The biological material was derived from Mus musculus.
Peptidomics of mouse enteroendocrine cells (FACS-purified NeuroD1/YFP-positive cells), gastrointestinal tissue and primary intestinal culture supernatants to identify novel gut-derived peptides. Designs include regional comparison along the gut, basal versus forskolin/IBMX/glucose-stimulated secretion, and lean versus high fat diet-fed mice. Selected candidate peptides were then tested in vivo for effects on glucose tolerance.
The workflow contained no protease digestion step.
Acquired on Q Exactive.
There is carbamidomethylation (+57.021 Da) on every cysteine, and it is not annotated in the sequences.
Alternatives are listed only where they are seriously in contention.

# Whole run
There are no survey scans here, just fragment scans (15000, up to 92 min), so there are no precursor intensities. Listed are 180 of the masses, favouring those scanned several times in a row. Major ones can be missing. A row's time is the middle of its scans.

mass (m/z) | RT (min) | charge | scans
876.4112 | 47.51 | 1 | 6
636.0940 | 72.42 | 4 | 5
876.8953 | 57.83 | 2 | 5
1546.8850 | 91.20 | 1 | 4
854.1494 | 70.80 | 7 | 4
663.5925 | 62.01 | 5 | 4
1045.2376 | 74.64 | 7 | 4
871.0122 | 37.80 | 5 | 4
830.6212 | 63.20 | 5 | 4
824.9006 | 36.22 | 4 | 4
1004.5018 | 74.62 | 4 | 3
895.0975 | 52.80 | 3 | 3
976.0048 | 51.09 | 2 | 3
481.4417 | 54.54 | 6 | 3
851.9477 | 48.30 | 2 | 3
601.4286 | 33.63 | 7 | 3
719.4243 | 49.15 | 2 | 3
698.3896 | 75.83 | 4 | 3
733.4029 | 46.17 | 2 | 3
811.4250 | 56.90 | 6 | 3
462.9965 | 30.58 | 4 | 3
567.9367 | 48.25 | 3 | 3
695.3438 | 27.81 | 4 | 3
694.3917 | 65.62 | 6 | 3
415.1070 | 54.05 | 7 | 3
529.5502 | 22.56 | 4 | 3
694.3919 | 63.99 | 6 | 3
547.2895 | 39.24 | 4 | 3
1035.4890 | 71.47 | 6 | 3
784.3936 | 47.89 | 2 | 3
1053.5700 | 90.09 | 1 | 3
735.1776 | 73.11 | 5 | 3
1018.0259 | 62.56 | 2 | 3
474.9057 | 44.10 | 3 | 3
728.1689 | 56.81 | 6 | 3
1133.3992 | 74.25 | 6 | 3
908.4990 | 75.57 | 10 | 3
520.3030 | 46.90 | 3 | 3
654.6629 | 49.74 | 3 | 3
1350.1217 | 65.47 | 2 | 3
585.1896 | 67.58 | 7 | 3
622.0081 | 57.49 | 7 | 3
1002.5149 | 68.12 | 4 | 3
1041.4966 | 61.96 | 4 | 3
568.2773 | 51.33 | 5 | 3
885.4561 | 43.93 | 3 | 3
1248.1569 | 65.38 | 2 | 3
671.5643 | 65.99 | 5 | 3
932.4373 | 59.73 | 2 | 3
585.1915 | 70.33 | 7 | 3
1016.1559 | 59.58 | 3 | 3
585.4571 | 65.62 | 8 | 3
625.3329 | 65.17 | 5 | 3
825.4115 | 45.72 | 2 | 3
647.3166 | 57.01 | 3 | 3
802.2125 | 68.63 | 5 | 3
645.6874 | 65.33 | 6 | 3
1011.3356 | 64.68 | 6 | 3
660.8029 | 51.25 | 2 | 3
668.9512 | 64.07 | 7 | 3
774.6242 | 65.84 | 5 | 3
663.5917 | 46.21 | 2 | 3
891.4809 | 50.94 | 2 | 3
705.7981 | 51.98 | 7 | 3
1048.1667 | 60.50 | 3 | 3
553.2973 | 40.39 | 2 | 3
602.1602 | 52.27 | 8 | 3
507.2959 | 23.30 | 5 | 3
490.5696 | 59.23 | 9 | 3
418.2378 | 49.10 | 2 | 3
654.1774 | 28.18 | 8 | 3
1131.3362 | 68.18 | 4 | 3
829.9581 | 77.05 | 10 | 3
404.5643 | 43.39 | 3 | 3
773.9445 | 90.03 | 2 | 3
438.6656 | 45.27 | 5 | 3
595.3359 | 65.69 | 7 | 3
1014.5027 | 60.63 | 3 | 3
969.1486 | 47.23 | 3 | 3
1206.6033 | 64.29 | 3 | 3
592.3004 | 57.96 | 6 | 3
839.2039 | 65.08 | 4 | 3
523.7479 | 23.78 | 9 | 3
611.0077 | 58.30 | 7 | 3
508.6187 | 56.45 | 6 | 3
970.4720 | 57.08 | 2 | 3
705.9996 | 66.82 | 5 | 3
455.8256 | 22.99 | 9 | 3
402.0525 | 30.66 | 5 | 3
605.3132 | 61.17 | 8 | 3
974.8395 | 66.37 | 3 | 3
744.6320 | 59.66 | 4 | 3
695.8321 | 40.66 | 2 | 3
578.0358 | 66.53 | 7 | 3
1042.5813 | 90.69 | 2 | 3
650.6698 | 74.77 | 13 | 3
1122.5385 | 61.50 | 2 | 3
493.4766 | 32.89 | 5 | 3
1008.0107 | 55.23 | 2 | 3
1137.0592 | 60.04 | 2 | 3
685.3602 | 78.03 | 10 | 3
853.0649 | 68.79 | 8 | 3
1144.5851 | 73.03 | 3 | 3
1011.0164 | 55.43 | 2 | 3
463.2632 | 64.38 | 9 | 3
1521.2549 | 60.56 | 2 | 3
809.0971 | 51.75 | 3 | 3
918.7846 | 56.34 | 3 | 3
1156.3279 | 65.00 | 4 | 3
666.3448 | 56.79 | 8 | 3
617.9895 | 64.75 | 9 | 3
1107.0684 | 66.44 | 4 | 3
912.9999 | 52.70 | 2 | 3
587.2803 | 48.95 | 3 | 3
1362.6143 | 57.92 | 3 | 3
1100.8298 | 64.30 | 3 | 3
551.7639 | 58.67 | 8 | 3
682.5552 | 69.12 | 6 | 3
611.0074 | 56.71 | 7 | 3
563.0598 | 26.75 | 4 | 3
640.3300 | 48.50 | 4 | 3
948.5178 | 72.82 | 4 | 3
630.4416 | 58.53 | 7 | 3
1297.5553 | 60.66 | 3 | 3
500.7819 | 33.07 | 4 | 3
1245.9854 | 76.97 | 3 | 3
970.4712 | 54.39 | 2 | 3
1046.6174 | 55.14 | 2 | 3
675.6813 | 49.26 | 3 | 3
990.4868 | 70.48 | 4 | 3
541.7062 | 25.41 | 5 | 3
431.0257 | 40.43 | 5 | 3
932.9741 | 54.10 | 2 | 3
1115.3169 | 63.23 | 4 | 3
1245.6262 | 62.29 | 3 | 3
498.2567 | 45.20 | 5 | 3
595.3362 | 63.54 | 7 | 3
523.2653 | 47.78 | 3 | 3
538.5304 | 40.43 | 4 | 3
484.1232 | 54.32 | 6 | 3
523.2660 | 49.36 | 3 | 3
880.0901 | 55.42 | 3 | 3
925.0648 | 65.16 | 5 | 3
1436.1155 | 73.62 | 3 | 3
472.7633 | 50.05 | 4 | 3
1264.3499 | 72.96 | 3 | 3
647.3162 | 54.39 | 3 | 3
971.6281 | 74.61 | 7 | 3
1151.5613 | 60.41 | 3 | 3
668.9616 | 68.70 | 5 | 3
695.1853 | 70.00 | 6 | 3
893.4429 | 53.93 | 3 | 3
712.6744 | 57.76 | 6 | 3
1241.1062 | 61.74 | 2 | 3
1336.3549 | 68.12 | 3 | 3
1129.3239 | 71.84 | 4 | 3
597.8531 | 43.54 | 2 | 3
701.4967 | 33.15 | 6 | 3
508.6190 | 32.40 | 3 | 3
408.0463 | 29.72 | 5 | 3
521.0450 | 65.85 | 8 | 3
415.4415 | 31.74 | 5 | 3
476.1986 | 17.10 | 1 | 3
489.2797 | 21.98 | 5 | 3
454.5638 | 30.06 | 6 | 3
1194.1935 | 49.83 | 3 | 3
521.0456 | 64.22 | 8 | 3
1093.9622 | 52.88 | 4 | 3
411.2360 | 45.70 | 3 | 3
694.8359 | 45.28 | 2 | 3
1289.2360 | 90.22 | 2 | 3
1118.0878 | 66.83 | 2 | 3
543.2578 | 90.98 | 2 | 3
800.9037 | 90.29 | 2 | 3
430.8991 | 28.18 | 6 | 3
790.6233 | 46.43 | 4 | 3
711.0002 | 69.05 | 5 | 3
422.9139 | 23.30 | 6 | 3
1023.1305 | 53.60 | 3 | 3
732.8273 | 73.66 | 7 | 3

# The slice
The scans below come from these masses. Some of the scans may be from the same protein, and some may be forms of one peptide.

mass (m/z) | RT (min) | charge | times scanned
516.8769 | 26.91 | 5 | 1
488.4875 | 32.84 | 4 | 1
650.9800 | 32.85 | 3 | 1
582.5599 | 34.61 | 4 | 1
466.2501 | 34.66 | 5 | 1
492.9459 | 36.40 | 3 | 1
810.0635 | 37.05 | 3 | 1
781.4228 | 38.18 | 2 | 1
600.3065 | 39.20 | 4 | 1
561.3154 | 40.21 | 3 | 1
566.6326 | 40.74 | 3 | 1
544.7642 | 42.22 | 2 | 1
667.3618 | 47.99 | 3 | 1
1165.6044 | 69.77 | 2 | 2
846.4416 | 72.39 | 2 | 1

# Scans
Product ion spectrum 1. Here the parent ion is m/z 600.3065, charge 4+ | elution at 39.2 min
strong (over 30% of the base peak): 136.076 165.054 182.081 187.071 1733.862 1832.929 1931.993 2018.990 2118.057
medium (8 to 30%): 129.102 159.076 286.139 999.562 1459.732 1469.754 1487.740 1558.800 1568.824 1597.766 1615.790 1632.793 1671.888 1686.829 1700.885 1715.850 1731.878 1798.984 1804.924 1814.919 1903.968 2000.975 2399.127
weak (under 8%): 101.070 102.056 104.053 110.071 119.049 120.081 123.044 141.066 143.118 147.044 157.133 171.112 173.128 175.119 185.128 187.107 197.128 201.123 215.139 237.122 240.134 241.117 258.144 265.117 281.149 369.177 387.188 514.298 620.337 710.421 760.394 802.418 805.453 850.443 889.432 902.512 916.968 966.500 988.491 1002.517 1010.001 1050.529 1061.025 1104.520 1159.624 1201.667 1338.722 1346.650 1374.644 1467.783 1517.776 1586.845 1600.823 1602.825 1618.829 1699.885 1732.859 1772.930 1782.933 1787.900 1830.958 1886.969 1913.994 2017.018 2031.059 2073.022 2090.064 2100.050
Peptide: DAVTYTEHAKRKTVTAMDVVY
Assignment confidence: 0.90
From: Histone H4 (H4c1, P62806)
Ions assigned:
- 102.056: immonium E
- 104.053: immonium M
- 110.071: immonium H
- 136.076: immonium Y
- 159.076: a2
- 182.081: y1
- 187.071: b2
- 258.144: a3
- 281.149: y2
- 286.139: b3
- 369.177: b4-H2O
- 387.188: b4
- 1010.001: b18++
- 1050.529: b19-H2O++
- 1772.930: b16
- 1830.958: y16-H2O
- 1903.968: b17
- 2000.975: b18-H2O
- 2018.990: b18
- 2090.064: a19
- 2100.050: b19-H2O
- 2118.057: b19

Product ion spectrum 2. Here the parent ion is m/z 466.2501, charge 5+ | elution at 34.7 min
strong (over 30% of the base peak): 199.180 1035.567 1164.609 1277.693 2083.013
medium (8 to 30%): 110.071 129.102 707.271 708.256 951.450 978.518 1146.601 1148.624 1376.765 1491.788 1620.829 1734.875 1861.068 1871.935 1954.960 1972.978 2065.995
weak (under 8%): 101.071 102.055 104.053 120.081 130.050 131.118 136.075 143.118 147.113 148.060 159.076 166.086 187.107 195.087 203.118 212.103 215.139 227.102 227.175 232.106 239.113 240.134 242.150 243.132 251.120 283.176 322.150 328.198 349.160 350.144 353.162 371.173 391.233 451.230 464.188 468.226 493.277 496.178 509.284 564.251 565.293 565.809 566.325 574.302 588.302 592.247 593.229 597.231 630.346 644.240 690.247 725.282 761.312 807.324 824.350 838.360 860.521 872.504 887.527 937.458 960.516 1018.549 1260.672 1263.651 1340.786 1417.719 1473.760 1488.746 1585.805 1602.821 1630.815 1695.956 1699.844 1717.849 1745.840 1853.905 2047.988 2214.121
Peptide: LIQTHNEDVLEYKRRNGLE
Assignment confidence: 0.99
From: NADH dehydrogenase [ubiquinone] 1 subunit C1, mitochondrial (Ndufc1, Q9CQY9)
Ions assigned:
- 101.071: immonium Q
- 102.055: immonium E
- 110.071: immonium H
- 130.050: y1-H2O
- 136.075: immonium Y
- 148.060: y1
- 199.180: a2
- 227.175: b2
- 239.113: int TH
- 242.150: int IQ
- 243.132: y2-H2O
- 496.178: int HNED
- 509.284: y8-H2O++
- 630.346: y10-H2O++
- 872.504: y7
- 951.450: b8
- 1018.549: y8-NH3
- 1035.567: y8
- 1164.609: y9
- 1260.672: y10-NH3
- 1277.693: y10
- 1376.765: y11
- 1491.788: y12
- 1602.821: y13-H2O
- 1620.829: y13
- 1717.849: y14-NH3
- 1734.875: y14
- 1853.905: y15-H2O
- 1871.935: y15
- 1954.960: y16-H2O
- 1972.978: y16
- 2083.013: y17-H2O
- 2214.121: y18

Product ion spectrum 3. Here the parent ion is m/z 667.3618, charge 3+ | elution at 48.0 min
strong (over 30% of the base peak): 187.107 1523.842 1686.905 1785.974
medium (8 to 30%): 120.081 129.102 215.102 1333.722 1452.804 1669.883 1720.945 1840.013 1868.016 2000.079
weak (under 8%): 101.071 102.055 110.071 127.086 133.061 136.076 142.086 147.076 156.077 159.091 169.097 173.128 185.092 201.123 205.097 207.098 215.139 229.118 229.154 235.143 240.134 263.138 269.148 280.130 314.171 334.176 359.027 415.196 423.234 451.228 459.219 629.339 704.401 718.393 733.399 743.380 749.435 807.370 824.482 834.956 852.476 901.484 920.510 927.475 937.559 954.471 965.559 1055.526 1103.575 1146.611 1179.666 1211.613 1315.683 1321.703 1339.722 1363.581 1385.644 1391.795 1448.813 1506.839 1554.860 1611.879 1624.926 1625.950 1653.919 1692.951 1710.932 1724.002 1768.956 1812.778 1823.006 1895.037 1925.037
Peptide: DVVYALKRQGRTLYGFGG
Assignment confidence: 0.99
From: Histone H4 (H4c1, P62806)
Ions assigned:
- 101.071: immonium Q
- 120.081: immonium F
- 133.061: y2
- 136.076: immonium Y
- 187.107: a2
- 205.097: int GF
- 215.102: b2
- 215.139: int TL
- 235.143: int VY-CO
- 263.138: int VY
- 280.130: y3
- 314.171: b3
- 334.176: int VYA
- 459.219: b4-H2O
- 718.393: y13-NH3++
- 834.956: y15-H2O++
- 927.475: y9
- 1055.526: y10
- 1321.703: y12-H2O
- 1339.722: y12
- 1452.804: y13
- 1523.842: y14
- 1669.883: y15-NH3
- 1686.905: y15
- 1692.951: a15
- 1720.945: b15
- 1768.956: y16-NH3
- 1785.974: y16
- 1840.013: a16
- 1868.016: b16
- 1925.037: b17
- 2000.079: precursor

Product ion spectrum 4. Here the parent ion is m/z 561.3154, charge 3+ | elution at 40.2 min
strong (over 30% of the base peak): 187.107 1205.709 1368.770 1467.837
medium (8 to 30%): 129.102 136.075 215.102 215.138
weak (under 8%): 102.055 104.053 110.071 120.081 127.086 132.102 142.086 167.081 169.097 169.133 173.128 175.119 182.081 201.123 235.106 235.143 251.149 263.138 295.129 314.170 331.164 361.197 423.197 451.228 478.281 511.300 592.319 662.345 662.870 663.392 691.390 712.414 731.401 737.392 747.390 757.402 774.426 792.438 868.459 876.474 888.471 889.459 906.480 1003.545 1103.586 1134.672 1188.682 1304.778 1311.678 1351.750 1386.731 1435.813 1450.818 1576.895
Compared with scan 3, the neutral mass is about 318.14 Da lighter. The peaks in common include that scan's b2 and b3. Moved by the same mass: scan 3's y10 to 737.392 (y6 here), y13 to 1134.672 (y9 here), y14 to 1205.709 (y10 here), y15 to 1368.770 (y11 here), y16 to 1467.837 (y12 here).
Peptide: DVVYALKRQGRTLY
Assignment confidence: 0.99
From: Histone H4 (H4c1, P62806)
Ions assigned:
- 136.075: immonium Y
- 182.081: y1
- 187.107: a2
- 215.102: b2
- 215.138: int TL
- 235.106: int YA
- 235.143: int VY-CO
- 263.138: int VY
- 314.170: b3
- 511.300: y8++
- 737.392: y6
- 876.474: y7-NH3
- 1134.672: y9
- 1188.682: y10-NH3
- 1205.709: y10
- 1351.750: y11-NH3
- 1368.770: y11
- 1450.818: y12-NH3
- 1467.837: y12

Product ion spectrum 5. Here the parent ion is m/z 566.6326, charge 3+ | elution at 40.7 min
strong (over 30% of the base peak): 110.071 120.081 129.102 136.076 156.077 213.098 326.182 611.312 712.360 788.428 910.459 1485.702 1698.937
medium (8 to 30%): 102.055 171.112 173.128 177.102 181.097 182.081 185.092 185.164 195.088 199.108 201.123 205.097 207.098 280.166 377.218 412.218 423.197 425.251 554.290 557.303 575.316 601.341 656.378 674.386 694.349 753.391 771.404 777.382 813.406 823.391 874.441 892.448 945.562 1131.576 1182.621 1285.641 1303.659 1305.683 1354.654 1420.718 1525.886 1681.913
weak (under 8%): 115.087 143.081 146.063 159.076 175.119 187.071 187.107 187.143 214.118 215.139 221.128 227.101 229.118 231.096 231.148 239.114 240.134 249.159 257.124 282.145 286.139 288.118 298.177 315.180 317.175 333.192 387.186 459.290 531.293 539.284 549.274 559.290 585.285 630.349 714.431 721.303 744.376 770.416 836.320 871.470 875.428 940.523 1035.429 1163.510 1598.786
Peptide: KTFPTVNPTTGEVIGH
Assignment confidence: 0.99
From: Aldehyde dehydrogenase X, mitochondrial (Aldh1b1, Q9CZS1)
Ions assigned:
- 102.055: immonium E
- 110.071: immonium H
- 120.081: immonium F
- 156.077: y1
- 159.076: int TG
- 171.112: int IG
- 173.128: int TV-CO
- 181.097: int PT-H2O
- 187.071: int GE
- 195.088: y2-H2O
- 199.108: int PT
- 201.123: int TV
- 213.098: y2
- 214.118: int VN
- 229.118: int EV
- 280.166: int PTV-H2O
- 286.139: int GEV
- 288.118: int TGE
- 298.177: int PTV
- 326.182: y3
- 377.218: b3
- 387.186: int TGEV
- 412.218: int PTVN
- 425.251: y4
- 554.290: y5
- 557.303: b5-H2O
- 575.316: b5
- 585.285: int PTTGEV
- 611.312: y6
- 656.378: b6-H2O
- 674.386: b6
- 694.349: y7-H2O
- 712.360: y7
- 770.416: b7-H2O
- 771.404: b7-NH3
- 788.428: b7
- 813.406: y8
- 892.448: y9-H2O
- 910.459: y9
- 1303.659: y13-H2O

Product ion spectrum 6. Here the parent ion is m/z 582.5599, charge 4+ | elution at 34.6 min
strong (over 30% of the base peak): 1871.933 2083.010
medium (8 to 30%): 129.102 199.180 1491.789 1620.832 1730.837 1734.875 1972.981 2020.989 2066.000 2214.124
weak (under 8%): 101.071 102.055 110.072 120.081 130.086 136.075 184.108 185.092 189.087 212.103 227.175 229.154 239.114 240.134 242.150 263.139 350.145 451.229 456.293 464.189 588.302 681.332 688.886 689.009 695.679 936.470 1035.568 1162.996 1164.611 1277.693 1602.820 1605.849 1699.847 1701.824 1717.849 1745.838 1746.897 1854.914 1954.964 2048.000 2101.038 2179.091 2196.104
The same neutral mass as scan 2, in a different charge state and at about the same time. The peaks in common include that scan's y9, y10, y12, y13, y14, y15, y16 and y18.
Peptide: LIQTHNEDVLEYKRRNGLE
Assignment confidence: 0.99
From: NADH dehydrogenase [ubiquinone] 1 subunit C1, mitochondrial (Ndufc1, Q9CQY9)
Ions assigned:
- 101.071: immonium Q
- 102.055: immonium E
- 110.072: immonium H
- 136.075: immonium Y
- 199.180: a2
- 227.175: b2
- 239.114: int TH
- 242.150: int IQ
- 688.886: y11++
- 936.470: y15++
- 1035.568: y8
- 1164.611: y9
- 1277.693: y10
- 1491.789: y12
- 1602.820: y13-H2O
- 1620.832: y13
- 1717.849: y14-NH3
- 1734.875: y14
- 1854.914: y15-NH3
- 1871.933: y15
- 1954.964: y16-H2O
- 1972.981: y16
- 2101.038: y17
- 2196.104: y18-H2O
- 2214.124: y18

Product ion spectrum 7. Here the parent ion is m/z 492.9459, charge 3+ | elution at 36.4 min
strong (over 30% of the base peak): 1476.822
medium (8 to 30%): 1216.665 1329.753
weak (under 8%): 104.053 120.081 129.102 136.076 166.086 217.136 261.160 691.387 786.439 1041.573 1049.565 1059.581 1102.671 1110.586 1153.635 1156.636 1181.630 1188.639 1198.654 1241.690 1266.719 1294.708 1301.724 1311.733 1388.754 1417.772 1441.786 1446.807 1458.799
Peptide: ASLRMARANARLF
Assignment confidence: 0.90
From: Large ribosomal subunit protein eL13 (Rpl13, P47963)
Ions assigned:
- 104.053: immonium M
- 120.081: immonium F
- 166.086: y1
- 261.160: y2-H2O
- 691.387: y6
- 786.439: b7
- 1049.565: y9
- 1181.630: b11-NH3
- 1188.639: y10-NH3
- 1198.654: b11
- 1294.708: b12-NH3
- 1301.724: y11-NH3
- 1311.733: b12
- 1388.754: y12-NH3
- 1476.822: precursor

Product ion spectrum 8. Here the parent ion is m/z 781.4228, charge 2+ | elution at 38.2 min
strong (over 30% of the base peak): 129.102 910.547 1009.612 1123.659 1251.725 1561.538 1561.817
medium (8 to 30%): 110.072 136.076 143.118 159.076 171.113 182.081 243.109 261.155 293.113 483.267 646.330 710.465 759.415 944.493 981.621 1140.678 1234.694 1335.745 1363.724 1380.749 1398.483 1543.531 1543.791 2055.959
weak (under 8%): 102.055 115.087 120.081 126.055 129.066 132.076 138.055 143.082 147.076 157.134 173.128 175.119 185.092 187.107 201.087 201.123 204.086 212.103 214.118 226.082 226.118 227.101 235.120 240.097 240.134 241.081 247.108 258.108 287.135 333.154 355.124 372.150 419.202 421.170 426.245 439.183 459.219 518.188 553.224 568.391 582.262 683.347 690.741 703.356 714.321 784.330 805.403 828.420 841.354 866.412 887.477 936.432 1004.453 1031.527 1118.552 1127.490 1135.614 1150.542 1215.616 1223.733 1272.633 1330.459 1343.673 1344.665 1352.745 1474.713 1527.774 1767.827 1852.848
Peptide: GILKRAAAEVNQEY
Assignment confidence: 0.99
From: Fumarate hydratase, mitochondrial (Fh, P97807)
Ions assigned:
- 102.055: immonium E
- 136.076: immonium Y
- 143.118: a2
- 171.113: b2
- 182.081: y1
- 214.118: int AAA
- 293.113: y2-H2O
- 372.150: int NQE
- 421.170: y3-H2O
- 439.183: y3
- 553.224: y4
- 568.391: b5
- 710.465: b7
- 910.547: b9
- 981.621: a10
- 1009.612: b10
- 1123.659: b11
- 1150.542: y10
- 1234.694: b12-NH3
- 1251.725: b12
- 1363.724: b13-NH3
- 1380.749: b13

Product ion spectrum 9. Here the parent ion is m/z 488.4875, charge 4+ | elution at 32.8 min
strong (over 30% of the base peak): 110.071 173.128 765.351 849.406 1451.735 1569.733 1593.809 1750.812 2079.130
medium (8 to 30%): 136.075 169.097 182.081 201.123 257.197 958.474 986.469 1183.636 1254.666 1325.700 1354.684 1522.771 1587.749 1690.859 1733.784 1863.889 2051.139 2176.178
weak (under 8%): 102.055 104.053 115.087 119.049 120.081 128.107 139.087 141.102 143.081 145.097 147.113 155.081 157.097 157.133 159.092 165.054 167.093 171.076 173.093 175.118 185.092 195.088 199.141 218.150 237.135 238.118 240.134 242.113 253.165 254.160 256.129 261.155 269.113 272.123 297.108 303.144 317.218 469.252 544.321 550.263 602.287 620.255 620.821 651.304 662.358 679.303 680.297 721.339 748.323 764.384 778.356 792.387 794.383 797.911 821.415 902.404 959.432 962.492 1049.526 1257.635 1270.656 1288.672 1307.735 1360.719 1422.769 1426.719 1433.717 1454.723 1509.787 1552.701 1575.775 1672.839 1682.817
Peptide: SLYRTEELGHPRSQDY
Assignment confidence: 0.99
From: Inorganic pyrophosphatase 2, mitochondrial (Ppa2, Q91VM9)
Ions assigned:
- 102.055: immonium E
- 110.071: immonium H
- 136.075: immonium Y
- 167.093: int GH-CO
- 173.128: a2
- 182.081: y1
- 195.088: int GH
- 201.123: b2
- 254.160: int PR
- 297.108: y2
- 469.252: int PRSQ
- 550.263: int YRTE
- 748.323: y6-NH3
- 765.351: y6
- 794.383: y13++
- 902.404: y7
- 959.432: y8
- 1049.526: b9
- 1569.733: y13-H2O
- 1587.749: y13
- 1733.784: y14-NH3
- 1750.812: y14
- 1863.889: y15

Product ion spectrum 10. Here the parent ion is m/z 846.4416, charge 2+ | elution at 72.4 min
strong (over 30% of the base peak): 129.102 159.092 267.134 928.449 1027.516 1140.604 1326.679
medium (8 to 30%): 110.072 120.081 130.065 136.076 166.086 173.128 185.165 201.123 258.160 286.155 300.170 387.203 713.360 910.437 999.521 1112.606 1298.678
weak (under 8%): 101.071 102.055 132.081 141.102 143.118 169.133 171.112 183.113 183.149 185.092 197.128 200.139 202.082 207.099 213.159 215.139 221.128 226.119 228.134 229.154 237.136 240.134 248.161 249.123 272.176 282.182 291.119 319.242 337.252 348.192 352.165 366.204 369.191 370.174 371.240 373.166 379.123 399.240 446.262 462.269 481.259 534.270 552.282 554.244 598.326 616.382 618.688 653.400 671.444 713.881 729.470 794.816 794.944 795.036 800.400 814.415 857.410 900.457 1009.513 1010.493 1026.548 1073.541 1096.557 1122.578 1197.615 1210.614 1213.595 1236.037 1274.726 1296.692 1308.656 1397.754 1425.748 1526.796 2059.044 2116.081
Peptide: NLVRDDGSAVIWVTF
Assignment confidence: 0.99
From: Coactosin-like protein (Cotl1, Q9CQI6)
Ions assigned:
- 120.081: immonium F
- 143.118: int AV-CO
- 159.092: immonium W
- 166.086: y1
- 171.112: int AV
- 173.128: int VT-CO
- 183.113: int VT-H2O
- 185.165: int LV-CO
- 200.139: a2
- 201.123: int VT
- 213.159: int LV
- 228.134: b2
- 249.123: y2-H2O
- 258.160: int WV-CO
- 267.134: y2
- 272.176: int IW-CO
- 286.155: int WV
- 300.170: int IW
- 348.192: y3-H2O
- 366.204: y3
- 369.191: int WVT-H2O
- 387.203: int WVT
- 399.240: int VIW
- 534.270: y4-H2O
- 552.282: y4
- 598.326: b5
- 713.360: b6
- 857.410: b8
- 900.457: a9
- 910.437: b9-H2O
- 928.449: b9
- 999.521: a10
- 1009.513: b10-H2O
- 1010.493: b10-NH3
- 1027.516: b10
- 1112.606: a11
- 1140.604: b11
- 1298.678: a12
- 1326.679: b12
- 1397.754: a13
- 1425.748: b13
- 1526.796: b14

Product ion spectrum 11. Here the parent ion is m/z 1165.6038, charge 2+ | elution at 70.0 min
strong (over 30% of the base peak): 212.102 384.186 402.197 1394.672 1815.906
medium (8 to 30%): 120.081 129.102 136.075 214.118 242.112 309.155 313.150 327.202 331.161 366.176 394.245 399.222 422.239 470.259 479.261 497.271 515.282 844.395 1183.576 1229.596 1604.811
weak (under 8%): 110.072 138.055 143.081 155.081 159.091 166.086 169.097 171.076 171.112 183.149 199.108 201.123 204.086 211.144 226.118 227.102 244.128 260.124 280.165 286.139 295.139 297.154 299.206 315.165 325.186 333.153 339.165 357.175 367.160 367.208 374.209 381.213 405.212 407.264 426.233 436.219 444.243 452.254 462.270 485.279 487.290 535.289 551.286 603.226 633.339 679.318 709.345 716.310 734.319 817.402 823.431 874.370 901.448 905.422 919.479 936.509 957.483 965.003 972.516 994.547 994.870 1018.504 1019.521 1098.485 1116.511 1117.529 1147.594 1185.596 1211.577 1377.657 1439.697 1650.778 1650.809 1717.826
Peptide: STAAALPNPIPNPEICYNKLF
Assignment confidence: 0.99
From: Aldehyde dehydrogenase X, mitochondrial (Aldh1b1, Q9CZS1)
Ions assigned:
- 120.081: immonium F
- 136.075: immonium Y
- 143.081: int AA
- 166.086: y1
- 171.076: b2-H2O
- 183.149: int LP-CO
- 199.108: int PE-CO
- 211.144: int LP
- 212.102: int PN
- 214.118: int AAA
- 226.118: int TAA-H2O
- 227.102: int PE
- 242.112: b3-H2O
- 244.128: int TAA
- 260.124: b3
- 309.155: int PNP
- 313.150: b4-H2O
- 315.165: int TAAA
- 325.186: int LPN
- 327.202: int AAAL
- 331.161: b4
- 384.186: b5-H2O
- 402.197: b5
- 407.264: y3
- 422.239: int LPNP
- 487.290: a6
- 497.271: b6-H2O
- 515.282: b6
- 709.345: b8-NH3
- 823.431: b9
- 844.395: y6
- 919.479: b10-NH3
- 936.509: b10
- 957.483: y7
- 965.003: y16++
- 1183.576: y9
- 1377.657: y11-NH3
- 1394.672: y11
- 1604.811: y13
- 1815.906: y15

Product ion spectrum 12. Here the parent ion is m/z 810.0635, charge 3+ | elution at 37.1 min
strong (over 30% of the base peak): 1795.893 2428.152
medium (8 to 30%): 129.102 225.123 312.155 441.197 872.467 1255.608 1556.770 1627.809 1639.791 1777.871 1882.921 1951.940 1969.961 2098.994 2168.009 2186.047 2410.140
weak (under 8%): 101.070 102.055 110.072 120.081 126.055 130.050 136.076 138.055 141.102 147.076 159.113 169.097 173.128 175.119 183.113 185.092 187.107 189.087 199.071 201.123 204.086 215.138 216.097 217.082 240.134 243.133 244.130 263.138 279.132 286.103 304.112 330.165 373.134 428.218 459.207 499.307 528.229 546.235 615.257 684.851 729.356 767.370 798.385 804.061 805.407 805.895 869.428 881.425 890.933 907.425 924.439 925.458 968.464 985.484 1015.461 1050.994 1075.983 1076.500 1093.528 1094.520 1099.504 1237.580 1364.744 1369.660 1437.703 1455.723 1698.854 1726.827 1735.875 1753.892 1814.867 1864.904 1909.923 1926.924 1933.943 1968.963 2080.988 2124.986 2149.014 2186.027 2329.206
Peptide: [+42.0106]-SISESSPAATSLPNGDCGRPRAR
Assignment confidence: 0.99
From: Adenylosuccinate synthetase isozyme 2 (Adss2, P46664)
Ions assigned:
- 102.055: a1
- 130.050: b1
- 141.102: int PA-CO
- 169.097: int PA
- 173.128: int IS-CO
- 175.119: y1
- 183.113: int IS-H2O
- 185.092: int SP
- 189.087: int TS
- 199.071: int SE-H2O
- 201.123: int IS
- 215.138: a2
- 217.082: int SE
- 225.123: b2-H2O
- 240.134: int PAA
- 243.133: b2
- 244.130: int AAT
- 286.103: int SES-H2O
- 304.112: int SES
- 312.155: b3-H2O
- 330.165: b3
- 428.218: y7-NH3++
- 441.197: b4-H2O
- 459.207: b4
- 499.307: y4
- 528.229: b5-H2O
- 546.235: b5
- 615.257: b6-H2O
- 684.851: y12++
- 804.061: precursor-H2O+++
- 805.407: y15-H2O++
- 805.895: y15-NH3++
- 872.467: y7
- 985.484: y19++
- 1093.528: y21++
- 1237.580: y11-H2O
- 1255.608: y11
- 1437.703: y13-H2O
- 1455.723: y13
- 1556.770: y14
- 1627.809: y15
- 1698.854: y16
- 1777.871: y17-H2O
- 1795.893: y17
- 1864.904: y18-H2O
- 1882.921: y18
- 1951.940: y19-H2O
- 1969.961: y19
- 2080.988: y20-H2O
- 2098.994: y20
- 2168.009: y21-H2O
- 2186.027: y21
- 2428.152: precursor

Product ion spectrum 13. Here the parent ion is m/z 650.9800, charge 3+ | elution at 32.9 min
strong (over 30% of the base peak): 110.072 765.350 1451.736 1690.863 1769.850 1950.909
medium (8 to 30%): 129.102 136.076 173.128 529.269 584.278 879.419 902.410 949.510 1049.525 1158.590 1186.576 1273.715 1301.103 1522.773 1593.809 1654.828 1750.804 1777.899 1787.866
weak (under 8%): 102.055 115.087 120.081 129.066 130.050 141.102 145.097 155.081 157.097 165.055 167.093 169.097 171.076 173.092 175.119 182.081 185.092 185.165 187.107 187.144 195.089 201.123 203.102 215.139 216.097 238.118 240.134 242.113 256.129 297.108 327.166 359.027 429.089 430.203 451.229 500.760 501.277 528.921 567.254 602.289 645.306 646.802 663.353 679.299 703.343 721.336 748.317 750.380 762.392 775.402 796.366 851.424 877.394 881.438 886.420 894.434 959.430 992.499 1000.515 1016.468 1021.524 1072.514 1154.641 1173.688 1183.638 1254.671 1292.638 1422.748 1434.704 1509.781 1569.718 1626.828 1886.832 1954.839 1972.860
The same neutral mass as scan 9, in a different charge state and at about the same time. Shared peaks include scan 9's b2, b9, y1, y2, y6, y7, y8 and y14.
Peptide: SLYRTEELGHPRSQDY
Assignment confidence: 0.99
From: Inorganic pyrophosphatase 2, mitochondrial (Ppa2, Q91VM9)
Ions assigned:
- 102.055: immonium E
- 110.072: immonium H
- 136.076: immonium Y
- 173.128: a2
- 182.081: y1
- 201.123: b2
- 297.108: y2
- 584.278: y14+++
- 645.306: precursor-NH3+++
- 748.317: y6-NH3
- 750.380: b6
- 765.350: y6
- 851.424: a7
- 879.419: b7
- 902.410: y7
- 959.430: y8
- 992.499: b8
- 1021.524: a9
- 1049.525: b9
- 1072.514: y9
- 1158.590: a10
- 1186.576: b10
- 1626.828: a14
- 1654.828: b14
- 1750.804: y14
- 1769.850: b15

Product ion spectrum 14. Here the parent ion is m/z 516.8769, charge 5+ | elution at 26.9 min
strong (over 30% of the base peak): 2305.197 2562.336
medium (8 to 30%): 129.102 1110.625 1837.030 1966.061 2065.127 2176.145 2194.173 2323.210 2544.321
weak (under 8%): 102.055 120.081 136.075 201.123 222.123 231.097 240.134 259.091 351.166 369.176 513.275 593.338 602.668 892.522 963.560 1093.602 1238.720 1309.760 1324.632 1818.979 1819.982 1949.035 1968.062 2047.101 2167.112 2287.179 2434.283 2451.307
Peptide: EKEEVEFRSHAKFAGPRPRGPR
Assignment confidence: 0.99
From: Gastric inhibitory polypeptide (Gip, P48756)
Ions assigned:
- 102.055: a1
- 120.081: immonium F
- 231.097: int EE-CO
- 240.134: b2-H2O
- 259.091: int EE
- 369.176: b3-H2O
- 513.275: precursor-H2O^5
- 892.522: y8
- 963.560: y9
- 1093.602: y10-NH3
- 1110.625: y10
- 1238.720: y11
- 1309.760: y12
- 1324.632: b11-H2O
- 1819.982: y16-NH3
- 1837.030: y16
- 1949.035: y17-NH3
- 1966.061: y17
- 2065.127: y18
- 2176.145: y19-H2O
- 2194.173: y19
- 2305.197: y20-H2O
- 2323.210: y20
- 2434.283: y21-NH3
- 2451.307: y21

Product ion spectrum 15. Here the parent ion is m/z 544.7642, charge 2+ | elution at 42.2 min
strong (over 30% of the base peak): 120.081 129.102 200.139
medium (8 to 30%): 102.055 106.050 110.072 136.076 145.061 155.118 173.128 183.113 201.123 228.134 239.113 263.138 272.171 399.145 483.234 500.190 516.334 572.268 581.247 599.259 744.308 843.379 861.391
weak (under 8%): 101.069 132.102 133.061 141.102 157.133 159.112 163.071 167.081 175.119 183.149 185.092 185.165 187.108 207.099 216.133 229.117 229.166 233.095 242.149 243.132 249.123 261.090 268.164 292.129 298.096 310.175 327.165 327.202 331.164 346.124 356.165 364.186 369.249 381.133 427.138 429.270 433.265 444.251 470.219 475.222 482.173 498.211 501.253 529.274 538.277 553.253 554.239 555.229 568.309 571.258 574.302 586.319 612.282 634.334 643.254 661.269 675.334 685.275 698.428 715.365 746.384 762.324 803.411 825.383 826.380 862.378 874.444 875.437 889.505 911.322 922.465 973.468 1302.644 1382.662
Peptide: NIVTCHTPF
Assignment confidence: 0.95
From: Aldehyde dehydrogenase X, mitochondrial (Aldh1b1, Q9CZS1)
Ions assigned:
- 110.072: immonium H
- 120.081: immonium F
- 200.139: a2
- 228.134: b2
- 263.138: y2
- 310.175: b3-NH3
- 327.202: b3
- 364.186: y3
- 381.133: int TCH-H2O
- 399.145: int TCH
- 483.234: y4-H2O
- 498.211: int VTCH
- 500.190: int TCHT
- 571.258: b5-NH3
- 661.269: y5
- 744.308: y6-H2O
- 762.324: y6
- 826.380: b7
- 843.379: y7-H2O
- 861.391: y7

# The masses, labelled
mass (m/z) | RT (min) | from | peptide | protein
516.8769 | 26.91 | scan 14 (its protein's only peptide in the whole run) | EKEEVEFRSHAKFAGPRPRGPR | Gip (rests on one peptide)
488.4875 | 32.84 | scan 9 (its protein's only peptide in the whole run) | SLYRTEELGHPRSQDY | Ppa2 (rests on one peptide)
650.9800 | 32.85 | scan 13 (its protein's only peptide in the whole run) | SLYRTEELGHPRSQDY | Ppa2 (rests on one peptide)
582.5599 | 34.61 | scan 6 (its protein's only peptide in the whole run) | LIQTHNEDVLEYKRRNGLE | Ndufc1 (rests on one peptide)
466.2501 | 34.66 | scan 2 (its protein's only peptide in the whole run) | LIQTHNEDVLEYKRRNGLE | Ndufc1 (rests on one peptide)
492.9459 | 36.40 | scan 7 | ASLRMARANARLF | Rpl13
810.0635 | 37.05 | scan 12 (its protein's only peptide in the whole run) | [+42.0106]-SISESSPAATSLPNGDCGRPRAR | Adss2 (rests on one peptide)
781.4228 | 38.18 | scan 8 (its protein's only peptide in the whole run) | GILKRAAAEVNQEY | Fh (rests on one peptide)
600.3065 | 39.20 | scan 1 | DAVTYTEHAKRKTVTAMDVVY | H4c1
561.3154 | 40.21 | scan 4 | DVVYALKRQGRTLY | H4c1
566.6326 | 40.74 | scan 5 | KTFPTVNPTTGEVIGH | Aldh1b1
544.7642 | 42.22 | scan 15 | NIVTCHTPF | Aldh1b1
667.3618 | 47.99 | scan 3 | DVVYALKRQGRTLYGFGG | H4c1
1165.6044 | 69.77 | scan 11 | STAAALPNPIPNPEICYNKLF | Aldh1b1
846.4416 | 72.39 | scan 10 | NLVRDDGSAVIWVTF | Cotl1

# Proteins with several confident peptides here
- Scans 1, 3 and 4: 3 peptides of Histone H4 (H4c1, P62806). These scans cover residues 69-103 of its 103 residues.
- Scans 5, 11 and 15: 3 peptides of Aldehyde dehydrogenase X, mitochondrial (Aldh1b1, Q9CZS1). These scans cover residues 22-42, 54-69 and 476-484 of its 519 residues.